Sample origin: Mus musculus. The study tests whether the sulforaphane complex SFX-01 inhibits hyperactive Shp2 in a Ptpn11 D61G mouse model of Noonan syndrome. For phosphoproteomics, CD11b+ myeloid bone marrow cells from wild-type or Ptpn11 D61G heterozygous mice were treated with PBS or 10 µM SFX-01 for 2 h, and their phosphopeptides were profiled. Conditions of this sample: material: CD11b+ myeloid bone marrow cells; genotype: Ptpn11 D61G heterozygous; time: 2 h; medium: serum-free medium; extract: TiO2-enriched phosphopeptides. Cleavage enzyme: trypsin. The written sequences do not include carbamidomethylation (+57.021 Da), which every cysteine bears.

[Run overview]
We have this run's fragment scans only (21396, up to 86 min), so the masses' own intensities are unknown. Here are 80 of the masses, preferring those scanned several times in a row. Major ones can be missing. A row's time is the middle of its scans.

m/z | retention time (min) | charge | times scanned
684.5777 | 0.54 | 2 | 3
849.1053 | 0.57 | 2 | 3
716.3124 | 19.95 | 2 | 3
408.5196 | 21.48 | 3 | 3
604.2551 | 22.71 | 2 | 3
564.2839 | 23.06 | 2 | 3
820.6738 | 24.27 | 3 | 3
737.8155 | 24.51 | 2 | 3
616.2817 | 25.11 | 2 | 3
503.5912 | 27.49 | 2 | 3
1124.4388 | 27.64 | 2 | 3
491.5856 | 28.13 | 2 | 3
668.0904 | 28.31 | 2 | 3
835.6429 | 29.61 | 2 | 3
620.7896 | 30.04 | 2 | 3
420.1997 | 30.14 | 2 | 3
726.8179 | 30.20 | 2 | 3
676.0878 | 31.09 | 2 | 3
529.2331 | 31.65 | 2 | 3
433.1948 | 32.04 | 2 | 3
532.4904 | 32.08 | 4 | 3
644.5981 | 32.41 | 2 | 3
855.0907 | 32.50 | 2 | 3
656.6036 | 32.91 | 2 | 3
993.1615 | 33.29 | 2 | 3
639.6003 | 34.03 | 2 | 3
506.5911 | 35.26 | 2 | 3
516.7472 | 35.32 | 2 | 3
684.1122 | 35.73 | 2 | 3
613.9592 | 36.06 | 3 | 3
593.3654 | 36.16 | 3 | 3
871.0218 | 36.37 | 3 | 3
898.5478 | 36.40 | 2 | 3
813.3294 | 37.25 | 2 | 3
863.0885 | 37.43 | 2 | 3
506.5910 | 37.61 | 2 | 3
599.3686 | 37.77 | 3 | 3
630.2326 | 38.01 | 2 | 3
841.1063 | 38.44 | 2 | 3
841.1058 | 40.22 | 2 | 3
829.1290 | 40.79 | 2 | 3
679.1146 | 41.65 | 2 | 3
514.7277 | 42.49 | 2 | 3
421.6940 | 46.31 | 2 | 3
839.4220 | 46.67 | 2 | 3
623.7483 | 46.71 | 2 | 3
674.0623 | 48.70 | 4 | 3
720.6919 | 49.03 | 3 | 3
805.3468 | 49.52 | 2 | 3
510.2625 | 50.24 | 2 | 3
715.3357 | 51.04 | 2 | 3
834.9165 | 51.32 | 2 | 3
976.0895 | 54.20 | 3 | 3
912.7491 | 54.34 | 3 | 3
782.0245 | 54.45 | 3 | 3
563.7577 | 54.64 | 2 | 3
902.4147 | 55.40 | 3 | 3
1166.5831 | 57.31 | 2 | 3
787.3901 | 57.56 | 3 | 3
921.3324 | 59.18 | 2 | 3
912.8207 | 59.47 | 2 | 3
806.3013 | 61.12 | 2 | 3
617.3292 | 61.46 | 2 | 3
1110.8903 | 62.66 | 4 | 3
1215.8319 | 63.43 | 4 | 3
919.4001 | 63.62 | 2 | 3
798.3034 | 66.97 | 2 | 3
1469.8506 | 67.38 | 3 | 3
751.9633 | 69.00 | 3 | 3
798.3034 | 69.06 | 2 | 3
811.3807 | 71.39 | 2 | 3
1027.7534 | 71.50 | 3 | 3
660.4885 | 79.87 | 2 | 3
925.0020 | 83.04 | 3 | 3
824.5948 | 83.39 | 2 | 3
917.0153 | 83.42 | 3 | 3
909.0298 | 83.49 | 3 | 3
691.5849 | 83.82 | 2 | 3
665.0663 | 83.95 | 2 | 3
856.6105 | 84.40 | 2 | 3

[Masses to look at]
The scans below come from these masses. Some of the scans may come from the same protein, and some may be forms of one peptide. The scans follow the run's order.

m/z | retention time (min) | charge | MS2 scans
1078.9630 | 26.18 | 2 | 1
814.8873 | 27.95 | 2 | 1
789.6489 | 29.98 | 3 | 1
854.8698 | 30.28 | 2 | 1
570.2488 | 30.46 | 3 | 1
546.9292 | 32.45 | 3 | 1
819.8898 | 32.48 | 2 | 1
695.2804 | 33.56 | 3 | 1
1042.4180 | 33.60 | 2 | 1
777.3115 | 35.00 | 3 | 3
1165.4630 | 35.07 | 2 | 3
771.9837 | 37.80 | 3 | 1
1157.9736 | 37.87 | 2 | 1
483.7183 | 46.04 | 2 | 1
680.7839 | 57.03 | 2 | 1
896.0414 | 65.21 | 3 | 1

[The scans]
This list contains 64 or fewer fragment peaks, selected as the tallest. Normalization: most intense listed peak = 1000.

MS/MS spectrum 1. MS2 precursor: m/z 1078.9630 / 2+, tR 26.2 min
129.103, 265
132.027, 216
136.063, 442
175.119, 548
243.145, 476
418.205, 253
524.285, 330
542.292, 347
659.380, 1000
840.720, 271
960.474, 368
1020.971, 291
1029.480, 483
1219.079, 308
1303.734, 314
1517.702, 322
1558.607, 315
Proposed sequence: AENKVENES[Phospho]DEGDKIQDR selected as M+1 90%
From: SWI/SNF complex subunit SMARCC1 (Smarcc1, P97496)
Matched peaks: 659.380 -> y5, 175.119 -> y1, 1029.480 -> parent-98^2+, 243.145 -> int NK, 960.474 -> y8, 542.292 -> b5, 524.285 -> b5-18, 418.205 -> y3

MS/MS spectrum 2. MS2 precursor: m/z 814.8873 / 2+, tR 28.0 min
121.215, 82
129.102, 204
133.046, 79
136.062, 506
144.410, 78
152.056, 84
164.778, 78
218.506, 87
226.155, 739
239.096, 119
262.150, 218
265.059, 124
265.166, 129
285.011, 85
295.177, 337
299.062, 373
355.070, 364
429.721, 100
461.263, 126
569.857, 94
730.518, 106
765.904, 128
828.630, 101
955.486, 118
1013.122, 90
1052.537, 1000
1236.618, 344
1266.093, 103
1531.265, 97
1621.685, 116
Proposed sequence: KPS[Phospho]PSPPPPTATESR 90%
From: SWI/SNF complex subunit SMARCC1 (Smarcc1, P97496)
Matched peaks: 1052.537 -> y10, 226.155 -> b2, 1236.618 -> y12, 295.177 -> b3-98, 262.150 -> y2, 765.904 -> parent-98^2+, 265.059 -> int PS[Phospho], 955.486 -> y9, 429.721 -> y8^2+

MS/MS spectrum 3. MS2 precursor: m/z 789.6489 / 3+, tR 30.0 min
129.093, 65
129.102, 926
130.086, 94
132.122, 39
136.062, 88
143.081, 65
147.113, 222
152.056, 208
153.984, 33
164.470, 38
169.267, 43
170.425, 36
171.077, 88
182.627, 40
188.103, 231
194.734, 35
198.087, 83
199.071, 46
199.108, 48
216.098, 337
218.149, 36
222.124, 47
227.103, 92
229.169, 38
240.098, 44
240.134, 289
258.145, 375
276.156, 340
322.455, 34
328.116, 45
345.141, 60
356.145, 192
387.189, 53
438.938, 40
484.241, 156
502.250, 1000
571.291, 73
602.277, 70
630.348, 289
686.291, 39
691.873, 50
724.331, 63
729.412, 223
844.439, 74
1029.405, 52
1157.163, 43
Proposed sequence: NTEKEQDS[Phospho]DVS[Phospho]EDVKPEEK selected as M+1 99%
From: SWI/SNF complex subunit SMARCC1 (Smarcc1, P97496)
Matched peaks: 502.250 -> y4, 129.102 -> y1-18, 258.145 -> y2-18, 276.156 -> y2, 216.098 -> b2, 630.348 -> y5, 188.103 -> a2, 729.412 -> y6, 147.113 -> y1, 356.145 -> int PEE, 484.241 -> y4-18, 130.086 -> y1-17, 227.103 -> int PE, 198.087 -> b2-18, 844.439 -> y7, 571.291 -> y10-98^2+, 602.277 -> b5, 345.141 -> b3, 387.189 -> y3-18, 1029.405 -> b9-98, 199.108 -> int PE-28, 199.071 -> b2-17, 328.116 -> b3-17

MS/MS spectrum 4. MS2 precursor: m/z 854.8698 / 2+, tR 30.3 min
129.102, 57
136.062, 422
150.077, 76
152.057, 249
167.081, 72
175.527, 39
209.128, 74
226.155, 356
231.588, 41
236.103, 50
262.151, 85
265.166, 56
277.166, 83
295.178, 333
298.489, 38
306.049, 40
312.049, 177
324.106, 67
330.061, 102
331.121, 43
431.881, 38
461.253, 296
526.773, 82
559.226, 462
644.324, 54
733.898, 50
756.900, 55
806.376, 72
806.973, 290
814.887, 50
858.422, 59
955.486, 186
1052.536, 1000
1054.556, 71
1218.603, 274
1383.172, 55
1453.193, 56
Against scan 2, this peptide measures about 79.97 Da heavier. Shared peaks include scan 2's b2, y2, y9 and y10.
Proposed sequence: KPS[Phospho]PS[Phospho]PPPPTATESR 90%
From: SWI/SNF complex subunit SMARCC1 (Smarcc1, P97496)
Matched peaks: 1052.536 -> y10, 559.226 -> b5-98, 226.155 -> b2, 295.178 -> b3-98, 1218.603 -> y12-98, 955.486 -> y9, 262.151 -> y2, 526.773 -> y10^2+, 209.128 -> b2-17

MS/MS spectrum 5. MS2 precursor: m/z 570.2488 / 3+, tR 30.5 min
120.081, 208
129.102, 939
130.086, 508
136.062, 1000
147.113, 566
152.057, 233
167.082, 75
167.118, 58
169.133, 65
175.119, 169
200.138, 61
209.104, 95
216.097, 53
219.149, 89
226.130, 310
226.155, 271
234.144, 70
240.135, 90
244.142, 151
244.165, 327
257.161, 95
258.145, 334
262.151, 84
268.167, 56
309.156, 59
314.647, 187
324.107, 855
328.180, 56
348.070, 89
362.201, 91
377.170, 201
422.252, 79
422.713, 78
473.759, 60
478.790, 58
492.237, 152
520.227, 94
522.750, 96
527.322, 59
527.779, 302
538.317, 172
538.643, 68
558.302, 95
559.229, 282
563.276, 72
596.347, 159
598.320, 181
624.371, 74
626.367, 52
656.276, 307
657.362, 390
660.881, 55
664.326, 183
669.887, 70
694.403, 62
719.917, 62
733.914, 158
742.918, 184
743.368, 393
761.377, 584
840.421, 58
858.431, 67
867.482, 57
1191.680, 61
Proposed sequence: KPS[Phospho]PS[Phospho]PPPPTATESR 99%
From: SWI/SNF complex subunit SMARCC1 (Smarcc1, P97496)
Matched peaks: 761.377 -> y7, 743.368 -> y7-18, 656.276 -> b6-98, 559.229 -> b5-98, 226.155 -> b2, 377.170 -> b7-98^2+, 664.326 -> y6, 175.119 -> y1, 492.237 -> y4, 244.142 -> y2-18, 262.151 -> y2, 563.276 -> y5, 858.431 -> y8, 840.421 -> y8-18

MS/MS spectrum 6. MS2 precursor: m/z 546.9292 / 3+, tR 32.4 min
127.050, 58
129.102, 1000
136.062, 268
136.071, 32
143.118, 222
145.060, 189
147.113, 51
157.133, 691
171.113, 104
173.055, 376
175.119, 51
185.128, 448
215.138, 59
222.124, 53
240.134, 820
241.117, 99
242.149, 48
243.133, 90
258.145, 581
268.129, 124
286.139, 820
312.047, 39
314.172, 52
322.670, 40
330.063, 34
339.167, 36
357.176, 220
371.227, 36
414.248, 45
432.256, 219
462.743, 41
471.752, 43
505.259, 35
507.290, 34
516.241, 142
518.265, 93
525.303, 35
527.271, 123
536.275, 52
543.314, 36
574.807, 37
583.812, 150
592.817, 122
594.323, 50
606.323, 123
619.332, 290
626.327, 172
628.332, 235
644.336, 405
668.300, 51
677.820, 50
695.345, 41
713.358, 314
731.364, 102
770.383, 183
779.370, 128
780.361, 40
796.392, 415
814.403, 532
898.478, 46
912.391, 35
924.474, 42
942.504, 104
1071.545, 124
Proposed sequence: DGLALEKTS[Phospho]PDREK 80% or DGLALEKT[Phospho]SPDREK 20%
Too few site-determining ions to place the modification firmly.
From: Arginine/serine-rich coiled-coil protein 2 (Rsrc2, S4R2L4)
Matched peaks, assuming the first: 129.102 -> y1-18, 286.139 -> b3, 157.133 -> int LA-28, 258.145 -> a3, 814.403 -> y7-98, 185.128 -> int LA, 644.336 -> y5, 173.055 -> b2, 713.358 -> y6-98, 628.332 -> y11-98^2+, 143.118 -> int GL-28, 357.176 -> b4, 432.256 -> y3, 145.060 -> a2, 626.327 -> y5-18, 1071.545 -> y9-98, 268.129 -> b3-18, 592.817 -> y10-98^2+, 171.113 -> int GL, 942.504 -> y8-98, 243.133 -> int LE, 215.138 -> int LE-28, 536.275 -> y9-98^2+, 314.172 -> int ALE, 147.113 -> y1, 242.149 -> int GLA, 414.248 -> y3-18, 471.752 -> y8-98^2+, 322.670 -> y5^2+, 371.227 -> int LEK, 339.167 -> b4-18

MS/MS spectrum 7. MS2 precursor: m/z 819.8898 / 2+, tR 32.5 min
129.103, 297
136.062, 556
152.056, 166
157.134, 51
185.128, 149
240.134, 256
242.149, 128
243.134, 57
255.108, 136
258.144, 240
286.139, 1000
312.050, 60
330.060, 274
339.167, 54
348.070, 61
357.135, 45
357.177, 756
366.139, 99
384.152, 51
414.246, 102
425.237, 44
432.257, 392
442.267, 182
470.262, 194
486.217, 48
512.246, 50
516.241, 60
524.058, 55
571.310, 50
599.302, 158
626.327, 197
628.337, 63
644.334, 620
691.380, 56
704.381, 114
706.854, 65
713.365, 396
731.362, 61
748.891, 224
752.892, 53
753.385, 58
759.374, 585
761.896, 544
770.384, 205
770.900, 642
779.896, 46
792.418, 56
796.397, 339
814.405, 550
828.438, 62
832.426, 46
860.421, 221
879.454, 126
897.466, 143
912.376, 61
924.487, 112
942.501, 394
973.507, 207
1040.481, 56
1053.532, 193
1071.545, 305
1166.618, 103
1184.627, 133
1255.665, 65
Proposed sequence: DGLALEKTS[Phospho]PDREK 98%
From: Arginine/serine-rich coiled-coil protein 2 (Rsrc2, S4R2L4)
Matched peaks: 286.139 -> b3, 357.177 -> b4, 770.900 -> parent-98^2+, 644.334 -> y5, 814.405 -> y7-98, 713.365 -> y6-98, 942.501 -> y8-98, 432.257 -> y3, 1071.545 -> y9-98, 129.103 -> y1-18, 258.144 -> a3, 626.327 -> y5-18, 470.262 -> b5, 442.267 -> a5, 599.302 -> b6, 185.128 -> int LA, 897.466 -> b9-98, 1184.627 -> y10-98, 242.149 -> int GLA, 414.246 -> y3-18, 1255.665 -> y11-98, 628.337 -> y11-98^2+, 828.438 -> b8, 912.376 -> y7, 243.134 -> int LE, 1040.481 -> y8, 339.167 -> b4-18, 157.134 -> int LA-28, 571.310 -> a6

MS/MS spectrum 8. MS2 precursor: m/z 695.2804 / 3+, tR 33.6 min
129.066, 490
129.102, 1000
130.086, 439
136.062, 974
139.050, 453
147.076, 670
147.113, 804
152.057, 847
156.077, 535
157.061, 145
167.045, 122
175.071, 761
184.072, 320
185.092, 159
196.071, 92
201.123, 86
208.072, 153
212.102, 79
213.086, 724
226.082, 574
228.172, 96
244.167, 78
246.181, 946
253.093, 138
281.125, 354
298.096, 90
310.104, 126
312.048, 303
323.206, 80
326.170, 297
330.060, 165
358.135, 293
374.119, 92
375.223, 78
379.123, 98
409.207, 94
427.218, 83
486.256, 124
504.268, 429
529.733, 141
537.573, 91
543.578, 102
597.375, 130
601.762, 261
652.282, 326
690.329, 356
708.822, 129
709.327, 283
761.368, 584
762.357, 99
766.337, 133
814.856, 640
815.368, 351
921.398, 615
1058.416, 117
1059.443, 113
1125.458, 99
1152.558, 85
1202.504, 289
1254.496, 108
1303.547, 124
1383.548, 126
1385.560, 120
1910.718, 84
Proposed sequence: SSS[Phospho]NPDLTGSHCAADEEVK 60% or SS[Phospho]SNPDLTGSHCAADEEVK 25% or S[Phospho]SSNPDLTGSHCAADEEVK 15%
Too few site-determining ions to place the modification firmly.
From: Dedicator of cytokinesis protein 8 (Dock8, Q8C147)
Matched peaks, assuming the first: 129.102 -> y1-18, 246.181 -> y2, 147.113 -> y1, 175.071 -> b2, 213.086 -> int PD, 147.076 -> a2, 814.856 -> y15^2+, 921.398 -> y8, 761.368 -> y7, 130.086 -> y1-17, 504.268 -> y4, 690.329 -> y6, 652.282 -> y12^2+, 326.170 -> int PDL, 358.135 -> b4-98, 1202.504 -> y11, 601.762 -> y11^2+, 185.092 -> int PD-28, 157.061 -> b2-18, 529.733 -> y9^2+, 766.337 -> y14^2+, 708.822 -> y13^2+, 1303.547 -> y12, 486.256 -> y4-18, 228.172 -> y2-18, 374.119 -> int DEE, 298.096 -> int HC, 427.218 -> int PDLT, 212.102 -> int NP, 375.223 -> y3

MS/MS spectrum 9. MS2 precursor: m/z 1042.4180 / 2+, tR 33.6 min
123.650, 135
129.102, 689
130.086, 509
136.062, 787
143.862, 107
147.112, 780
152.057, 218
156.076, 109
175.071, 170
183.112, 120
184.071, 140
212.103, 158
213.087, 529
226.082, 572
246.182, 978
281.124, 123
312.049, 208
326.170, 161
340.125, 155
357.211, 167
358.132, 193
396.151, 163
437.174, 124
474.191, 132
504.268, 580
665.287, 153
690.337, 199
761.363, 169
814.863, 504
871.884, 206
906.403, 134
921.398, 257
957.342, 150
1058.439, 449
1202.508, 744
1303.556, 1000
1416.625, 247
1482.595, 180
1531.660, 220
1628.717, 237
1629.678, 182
Proposed sequence: SSS[Phospho]NPDLTGSHCAADEEVK 95%
From: Dedicator of cytokinesis protein 8 (Dock8, Q8C147)
Matched peaks: 1303.556 -> y12, 246.182 -> y2, 147.112 -> y1, 1202.508 -> y11, 129.102 -> y1-18, 504.268 -> y4, 213.087 -> int PD, 130.086 -> y1-17, 814.863 -> y15^2+, 921.398 -> y8, 1416.625 -> y13, 1628.717 -> y15, 1531.660 -> y14, 871.884 -> y16^2+, 690.337 -> y6, 358.132 -> b4-98, 1482.595 -> b15-98, 175.071 -> b2, 761.363 -> y7, 357.211 -> y3-18, 326.170 -> int PDL, 212.103 -> int NP, 906.403 -> y17-98^2+

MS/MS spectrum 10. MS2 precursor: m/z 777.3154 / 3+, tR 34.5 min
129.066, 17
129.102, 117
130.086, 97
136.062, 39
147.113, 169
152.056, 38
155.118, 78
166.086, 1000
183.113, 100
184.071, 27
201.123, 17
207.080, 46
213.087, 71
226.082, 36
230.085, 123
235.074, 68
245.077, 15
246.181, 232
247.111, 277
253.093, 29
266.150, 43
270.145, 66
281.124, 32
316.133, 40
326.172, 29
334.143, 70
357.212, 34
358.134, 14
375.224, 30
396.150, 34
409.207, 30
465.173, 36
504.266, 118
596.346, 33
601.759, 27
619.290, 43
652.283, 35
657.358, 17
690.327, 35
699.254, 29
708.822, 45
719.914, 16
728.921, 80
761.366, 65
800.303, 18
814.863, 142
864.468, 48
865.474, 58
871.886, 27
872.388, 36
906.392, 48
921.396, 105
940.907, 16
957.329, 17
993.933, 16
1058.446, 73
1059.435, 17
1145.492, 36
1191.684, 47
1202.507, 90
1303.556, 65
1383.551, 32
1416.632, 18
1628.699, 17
Compared with scan 9, the neutral mass is about 246.10 Da heavier. Recurring here: scan 9's y6, y7, y8, y11, y12, y13, y15^2+ and y16^2+.
Proposed sequence: VM[Oxidation]SSS[Phospho]NPDLTGSHCAADEEVK 85% or VM[Oxidation]SS[Phospho]SNPDLTGSHCAADEEVK 10% or VM[Oxidation]S[Phospho]SSNPDLTGSHCAADEEVK 5%
Too few site-determining ions to place the modification firmly.
From: Dedicator of cytokinesis protein 8 (Dock8, Q8C147)
Matched peaks, assuming the first: 247.111 -> b2, 246.181 -> y2, 147.113 -> y1, 814.863 -> y15^2+, 504.266 -> y4, 129.102 -> y1-18, 921.396 -> y8, 183.113 -> b2-64, 130.086 -> y1-17, 1202.507 -> y11, 1058.446 -> y9, 213.087 -> int PD, 334.143 -> b3, 235.074 -> int M[Oxidation]S, 270.145 -> b3-64, 761.366 -> y7, 1303.556 -> y12, 906.392 -> y17-98^2+, 207.080 -> int M[Oxidation]S-28, 708.822 -> y13^2+, 619.290 -> y5, 316.133 -> b3-18, 872.388 -> y16^2+ isotope, 1145.492 -> y10, 652.283 -> y12^2+, 690.327 -> y6, 357.212 -> y3-18, 375.224 -> y3, 326.172 -> int PDL, 601.759 -> y11^2+, 871.886 -> y16^2+, 1416.632 -> y13, 245.077 -> int DE

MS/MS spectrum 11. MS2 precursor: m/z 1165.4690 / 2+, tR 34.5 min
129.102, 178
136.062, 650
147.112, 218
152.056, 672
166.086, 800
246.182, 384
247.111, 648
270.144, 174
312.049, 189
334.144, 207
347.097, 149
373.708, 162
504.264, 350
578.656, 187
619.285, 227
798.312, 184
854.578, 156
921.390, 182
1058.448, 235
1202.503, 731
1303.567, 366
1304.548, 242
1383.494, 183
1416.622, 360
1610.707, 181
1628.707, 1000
Proposed sequence: VM[Oxidation]SS[Phospho]SNPDLTGSHCAADEEVK 45% or VM[Oxidation]SSS[Phospho]NPDLTGSHCAADEEVK 40% or VM[Oxidation]S[Phospho]SSNPDLTGSHCAADEEVK 10%
Too few site-determining ions to place the modification firmly.
From: Dedicator of cytokinesis protein 8 (Dock8, Q8C147)
Matched peaks, assuming the first: 1628.707 -> y15, 1202.503 -> y11, 247.111 -> b2, 246.182 -> y2, 1303.567 -> y12, 1416.622 -> y13, 504.264 -> y4, 1058.448 -> y9, 619.285 -> y5, 147.112 -> y1, 334.144 -> b3, 921.390 -> y8, 1610.707 -> y15-18, 129.102 -> y1-18, 270.144 -> b3-64

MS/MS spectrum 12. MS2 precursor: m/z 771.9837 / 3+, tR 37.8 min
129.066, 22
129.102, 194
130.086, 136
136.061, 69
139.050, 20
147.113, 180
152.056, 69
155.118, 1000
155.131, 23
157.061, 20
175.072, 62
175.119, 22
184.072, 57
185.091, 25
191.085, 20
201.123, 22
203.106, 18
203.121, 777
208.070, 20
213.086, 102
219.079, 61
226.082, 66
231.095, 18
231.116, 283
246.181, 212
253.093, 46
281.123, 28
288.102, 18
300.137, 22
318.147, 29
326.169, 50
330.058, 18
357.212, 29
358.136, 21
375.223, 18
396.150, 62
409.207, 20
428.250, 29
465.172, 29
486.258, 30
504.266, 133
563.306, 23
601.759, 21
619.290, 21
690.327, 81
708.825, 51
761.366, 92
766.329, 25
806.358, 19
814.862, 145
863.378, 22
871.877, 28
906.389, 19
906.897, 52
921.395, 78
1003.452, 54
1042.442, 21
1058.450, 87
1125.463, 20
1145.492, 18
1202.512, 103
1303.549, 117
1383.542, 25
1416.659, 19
Compared with scan 10, the neutral mass is about 16.00 Da lighter. Recurring here: scan 10's y10, y11, y11^2+, y12, y13, y13^2+, y15^2+ and y16^2+. Shifted by that mass: that scan's b2 to 231.116, b3 to 318.147.
Proposed sequence: VMSSS[Phospho]NPDLTGSHCAADEEVK 80% or VMSS[Phospho]SNPDLTGSHCAADEEVK 15%
Too few site-determining ions to place the modification firmly.
From: Dedicator of cytokinesis protein 8 (Dock8, Q8C147)
Matched peaks, assuming the first: 203.121 -> a2, 231.116 -> b2, 246.181 -> y2, 129.102 -> y1-18, 147.113 -> y1, 814.862 -> y15^2+, 130.086 -> y1-17, 504.266 -> y4, 1303.549 -> y12, 1202.512 -> y11, 213.086 -> int PD, 761.366 -> y7, 1058.450 -> y9, 690.327 -> y6, 921.395 -> y8, 175.072 -> int SS, 219.079 -> int MS, 708.825 -> y13^2+, 326.169 -> int PDL, 486.258 -> y4-18, 318.147 -> b3, 357.212 -> y3-18, 871.877 -> y16^2+, 185.091 -> int PD-28, 766.329 -> y14^2+, 863.378 -> y16-17^2+, 300.137 -> b3-18, 619.290 -> y5, 601.759 -> y11^2+, 191.085 -> int MS-28, 157.061 -> int SS-18, 806.358 -> y15-17^2+, 906.389 -> y17-98^2+, 1416.659 -> y13, 1145.492 -> y10, 375.223 -> y3

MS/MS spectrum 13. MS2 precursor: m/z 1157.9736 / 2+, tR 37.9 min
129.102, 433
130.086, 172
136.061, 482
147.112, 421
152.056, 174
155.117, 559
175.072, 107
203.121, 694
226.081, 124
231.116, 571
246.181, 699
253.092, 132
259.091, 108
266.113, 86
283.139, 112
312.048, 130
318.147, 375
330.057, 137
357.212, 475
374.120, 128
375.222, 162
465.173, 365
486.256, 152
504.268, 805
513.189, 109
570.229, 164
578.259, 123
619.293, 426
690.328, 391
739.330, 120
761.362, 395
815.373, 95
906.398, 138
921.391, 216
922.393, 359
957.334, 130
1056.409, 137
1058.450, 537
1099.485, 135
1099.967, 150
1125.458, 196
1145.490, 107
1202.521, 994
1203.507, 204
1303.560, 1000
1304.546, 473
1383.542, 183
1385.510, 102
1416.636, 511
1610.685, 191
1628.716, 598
Proposed sequence: VMSSS[Phospho]NPDLTGSHCAADEEVK selected as M+1 75% or VMSS[Phospho]SNPDLTGSHCAADEEVK selected as M+1 20%
Too few site-determining ions to place the modification firmly.
From: Dedicator of cytokinesis protein 8 (Dock8, Q8C147)
Matched peaks, assuming the first: 1303.560 -> y12, 1202.521 -> y11, 504.268 -> y4, 246.181 -> y2, 203.121 -> a2, 1628.716 -> y15, 231.116 -> b2, 1058.450 -> y9, 1416.636 -> y13, 357.212 -> y3-18, 129.102 -> y1-18, 619.293 -> y5, 147.112 -> y1, 761.362 -> y7, 690.328 -> y6, 318.147 -> b3, 922.393 -> y8 isotope, 921.391 -> y8, 1610.685 -> y15-18, 130.086 -> y1-17, 375.222 -> y3, 486.256 -> y4-18, 906.398 -> y17-98^2+, 374.120 -> int DEE, 259.091 -> int EE, 175.072 -> int SS, 1145.490 -> y10

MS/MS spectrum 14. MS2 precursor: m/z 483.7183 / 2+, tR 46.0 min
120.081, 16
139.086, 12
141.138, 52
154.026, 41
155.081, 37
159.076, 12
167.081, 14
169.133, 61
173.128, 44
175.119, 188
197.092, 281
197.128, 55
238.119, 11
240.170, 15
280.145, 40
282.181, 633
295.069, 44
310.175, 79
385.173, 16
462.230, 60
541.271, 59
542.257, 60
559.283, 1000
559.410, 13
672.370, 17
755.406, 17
Proposed sequence: [Acetyl]-AT[Phospho]LPSAER 99%
From: Dedicator of cytokinesis protein 8 (Dock8, Q8C147)
Matched peaks: 559.283 -> y5, 197.092 -> b2-98, 175.119 -> y1, 310.175 -> b3-98, 542.257 -> y5-17, 462.230 -> y4, 541.271 -> y5-18, 295.069 -> b2, 280.145 -> y5^2+, 672.370 -> y6, 755.406 -> y7-98, 385.173 -> int PSAE, 159.076 -> int SA

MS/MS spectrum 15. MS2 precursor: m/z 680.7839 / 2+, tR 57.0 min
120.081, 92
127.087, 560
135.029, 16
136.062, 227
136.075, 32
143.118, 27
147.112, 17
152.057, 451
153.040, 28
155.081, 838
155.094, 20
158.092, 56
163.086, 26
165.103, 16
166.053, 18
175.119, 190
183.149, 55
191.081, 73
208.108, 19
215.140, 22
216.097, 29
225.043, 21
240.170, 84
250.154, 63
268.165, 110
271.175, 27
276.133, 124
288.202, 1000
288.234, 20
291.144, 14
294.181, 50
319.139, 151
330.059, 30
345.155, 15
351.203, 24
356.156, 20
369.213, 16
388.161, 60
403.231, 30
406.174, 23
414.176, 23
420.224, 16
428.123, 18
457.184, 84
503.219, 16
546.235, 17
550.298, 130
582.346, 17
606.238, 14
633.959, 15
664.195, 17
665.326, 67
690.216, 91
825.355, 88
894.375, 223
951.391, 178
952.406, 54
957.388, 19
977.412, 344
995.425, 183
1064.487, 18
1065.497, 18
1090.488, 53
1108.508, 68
Proposed sequence: GPLTS[Phospho]CDFDLR 99%
From: Dedicator of cytokinesis protein 8 (Dock8, Q8C147)
Matched peaks: 288.202 -> y2, 155.081 -> b2, 127.087 -> a2, 894.375 -> y7-98, 175.119 -> y1, 995.425 -> y8-98, 550.298 -> y4, 268.165 -> b3, 120.081 -> imm(F), 825.355 -> y6, 240.170 -> a3, 1108.508 -> y9-98, 665.326 -> y5, 250.154 -> b3-18, 158.092 -> y1-17, 403.231 -> y3, 271.175 -> y2-17, 351.203 -> b4-18, 215.140 -> int LT, 369.213 -> b4

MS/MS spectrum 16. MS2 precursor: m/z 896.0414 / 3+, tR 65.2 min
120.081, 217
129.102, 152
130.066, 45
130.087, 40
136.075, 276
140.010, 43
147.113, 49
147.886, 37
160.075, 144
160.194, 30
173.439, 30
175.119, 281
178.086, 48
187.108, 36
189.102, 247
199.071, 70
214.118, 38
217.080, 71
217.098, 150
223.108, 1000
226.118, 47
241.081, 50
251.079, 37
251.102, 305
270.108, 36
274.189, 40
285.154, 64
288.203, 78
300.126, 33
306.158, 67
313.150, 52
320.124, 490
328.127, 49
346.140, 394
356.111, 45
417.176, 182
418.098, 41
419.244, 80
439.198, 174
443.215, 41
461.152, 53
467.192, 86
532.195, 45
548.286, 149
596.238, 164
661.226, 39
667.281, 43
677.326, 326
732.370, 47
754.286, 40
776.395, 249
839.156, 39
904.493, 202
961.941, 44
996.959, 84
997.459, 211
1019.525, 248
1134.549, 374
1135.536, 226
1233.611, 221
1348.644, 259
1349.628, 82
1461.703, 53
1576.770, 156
Proposed sequence: SYS[Phospho]FEASEEDLDVDDKVEELMR 95%
From: Homeobox-containing protein 1 (Hmbox1, Q8BJA3)
Matched peaks: 223.108 -> a2, 320.124 -> b3-98, 1134.549 -> y9, 677.326 -> y5, 251.102 -> b2, 175.119 -> y1, 136.075 -> imm(Y), 1348.644 -> y11, 776.395 -> y6, 1019.525 -> y8, 1233.611 -> y10, 120.081 -> imm(F), 904.493 -> y7, 596.238 -> b5-98, 1576.770 -> y13, 548.286 -> y4, 467.192 -> b4-98, 996.959 -> y17^2+, 419.244 -> y3, 217.080 -> int SE, 199.071 -> int SE-18, 306.158 -> y2, 1461.703 -> y12, 461.152 -> int SEED, 667.281 -> b6-98, 418.098 -> b3, 443.215 -> int DLDV

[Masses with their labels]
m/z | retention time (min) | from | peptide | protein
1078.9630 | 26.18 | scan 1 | AENKVENES[Phospho]DEGDKIQDR selected as M+1 | Smarcc1
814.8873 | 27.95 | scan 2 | KPS[Phospho]PSPPPPTATESR | Smarcc1
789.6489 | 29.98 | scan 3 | NTEKEQDS[Phospho]DVS[Phospho]EDVKPEEK selected as M+1 | Smarcc1
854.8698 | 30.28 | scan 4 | KPS[Phospho]PS[Phospho]PPPPTATESR | Smarcc1
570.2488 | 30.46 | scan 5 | KPS[Phospho]PS[Phospho]PPPPTATESR | Smarcc1
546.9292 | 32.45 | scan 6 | DGLALEKTS[Phospho]PDREK (site uncertain) | Rsrc2
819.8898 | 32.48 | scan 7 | DGLALEKTS[Phospho]PDREK | Rsrc2
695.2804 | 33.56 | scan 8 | SSS[Phospho]NPDLTGSHCAADEEVK (site uncertain) | Dock8
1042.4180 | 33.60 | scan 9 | SSS[Phospho]NPDLTGSHCAADEEVK | Dock8
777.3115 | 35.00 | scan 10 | VM[Oxidation]SSS[Phospho]NPDLTGSHCAADEEVK (site uncertain) | Dock8
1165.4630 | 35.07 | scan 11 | VM[Oxidation]SS[Phospho]SNPDLTGSHCAADEEVK (site uncertain) | Dock8
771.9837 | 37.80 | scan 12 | VMSSS[Phospho]NPDLTGSHCAADEEVK (site uncertain) | Dock8
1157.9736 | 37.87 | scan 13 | VMSSS[Phospho]NPDLTGSHCAADEEVK selected as M+1 (site uncertain) | Dock8
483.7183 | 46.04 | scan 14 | [Acetyl]-AT[Phospho]LPSAER | Dock8
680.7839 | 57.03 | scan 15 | GPLTS[Phospho]CDFDLR | Dock8
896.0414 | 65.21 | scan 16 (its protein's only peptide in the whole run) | SYS[Phospho]FEASEEDLDVDDKVEELMR | Hmbox1 (rests on one peptide)

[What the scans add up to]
- Scans 1, 2, 3, 4 and 5: 3 peptides of SWI/SNF complex subunit SMARCC1 (Smarcc1, P97496). These scans cover residues 325-339, 792-809 and 814-832 of its 1104 residues.
- Scans 8, 9, 10, 11, 12, 13, 14 and 15: 4 peptides of Dedicator of cytokinesis protein 8 (Dock8, Q8C147). These scans cover residues 2-9, 193-203 and 901-921 of its 2100 residues.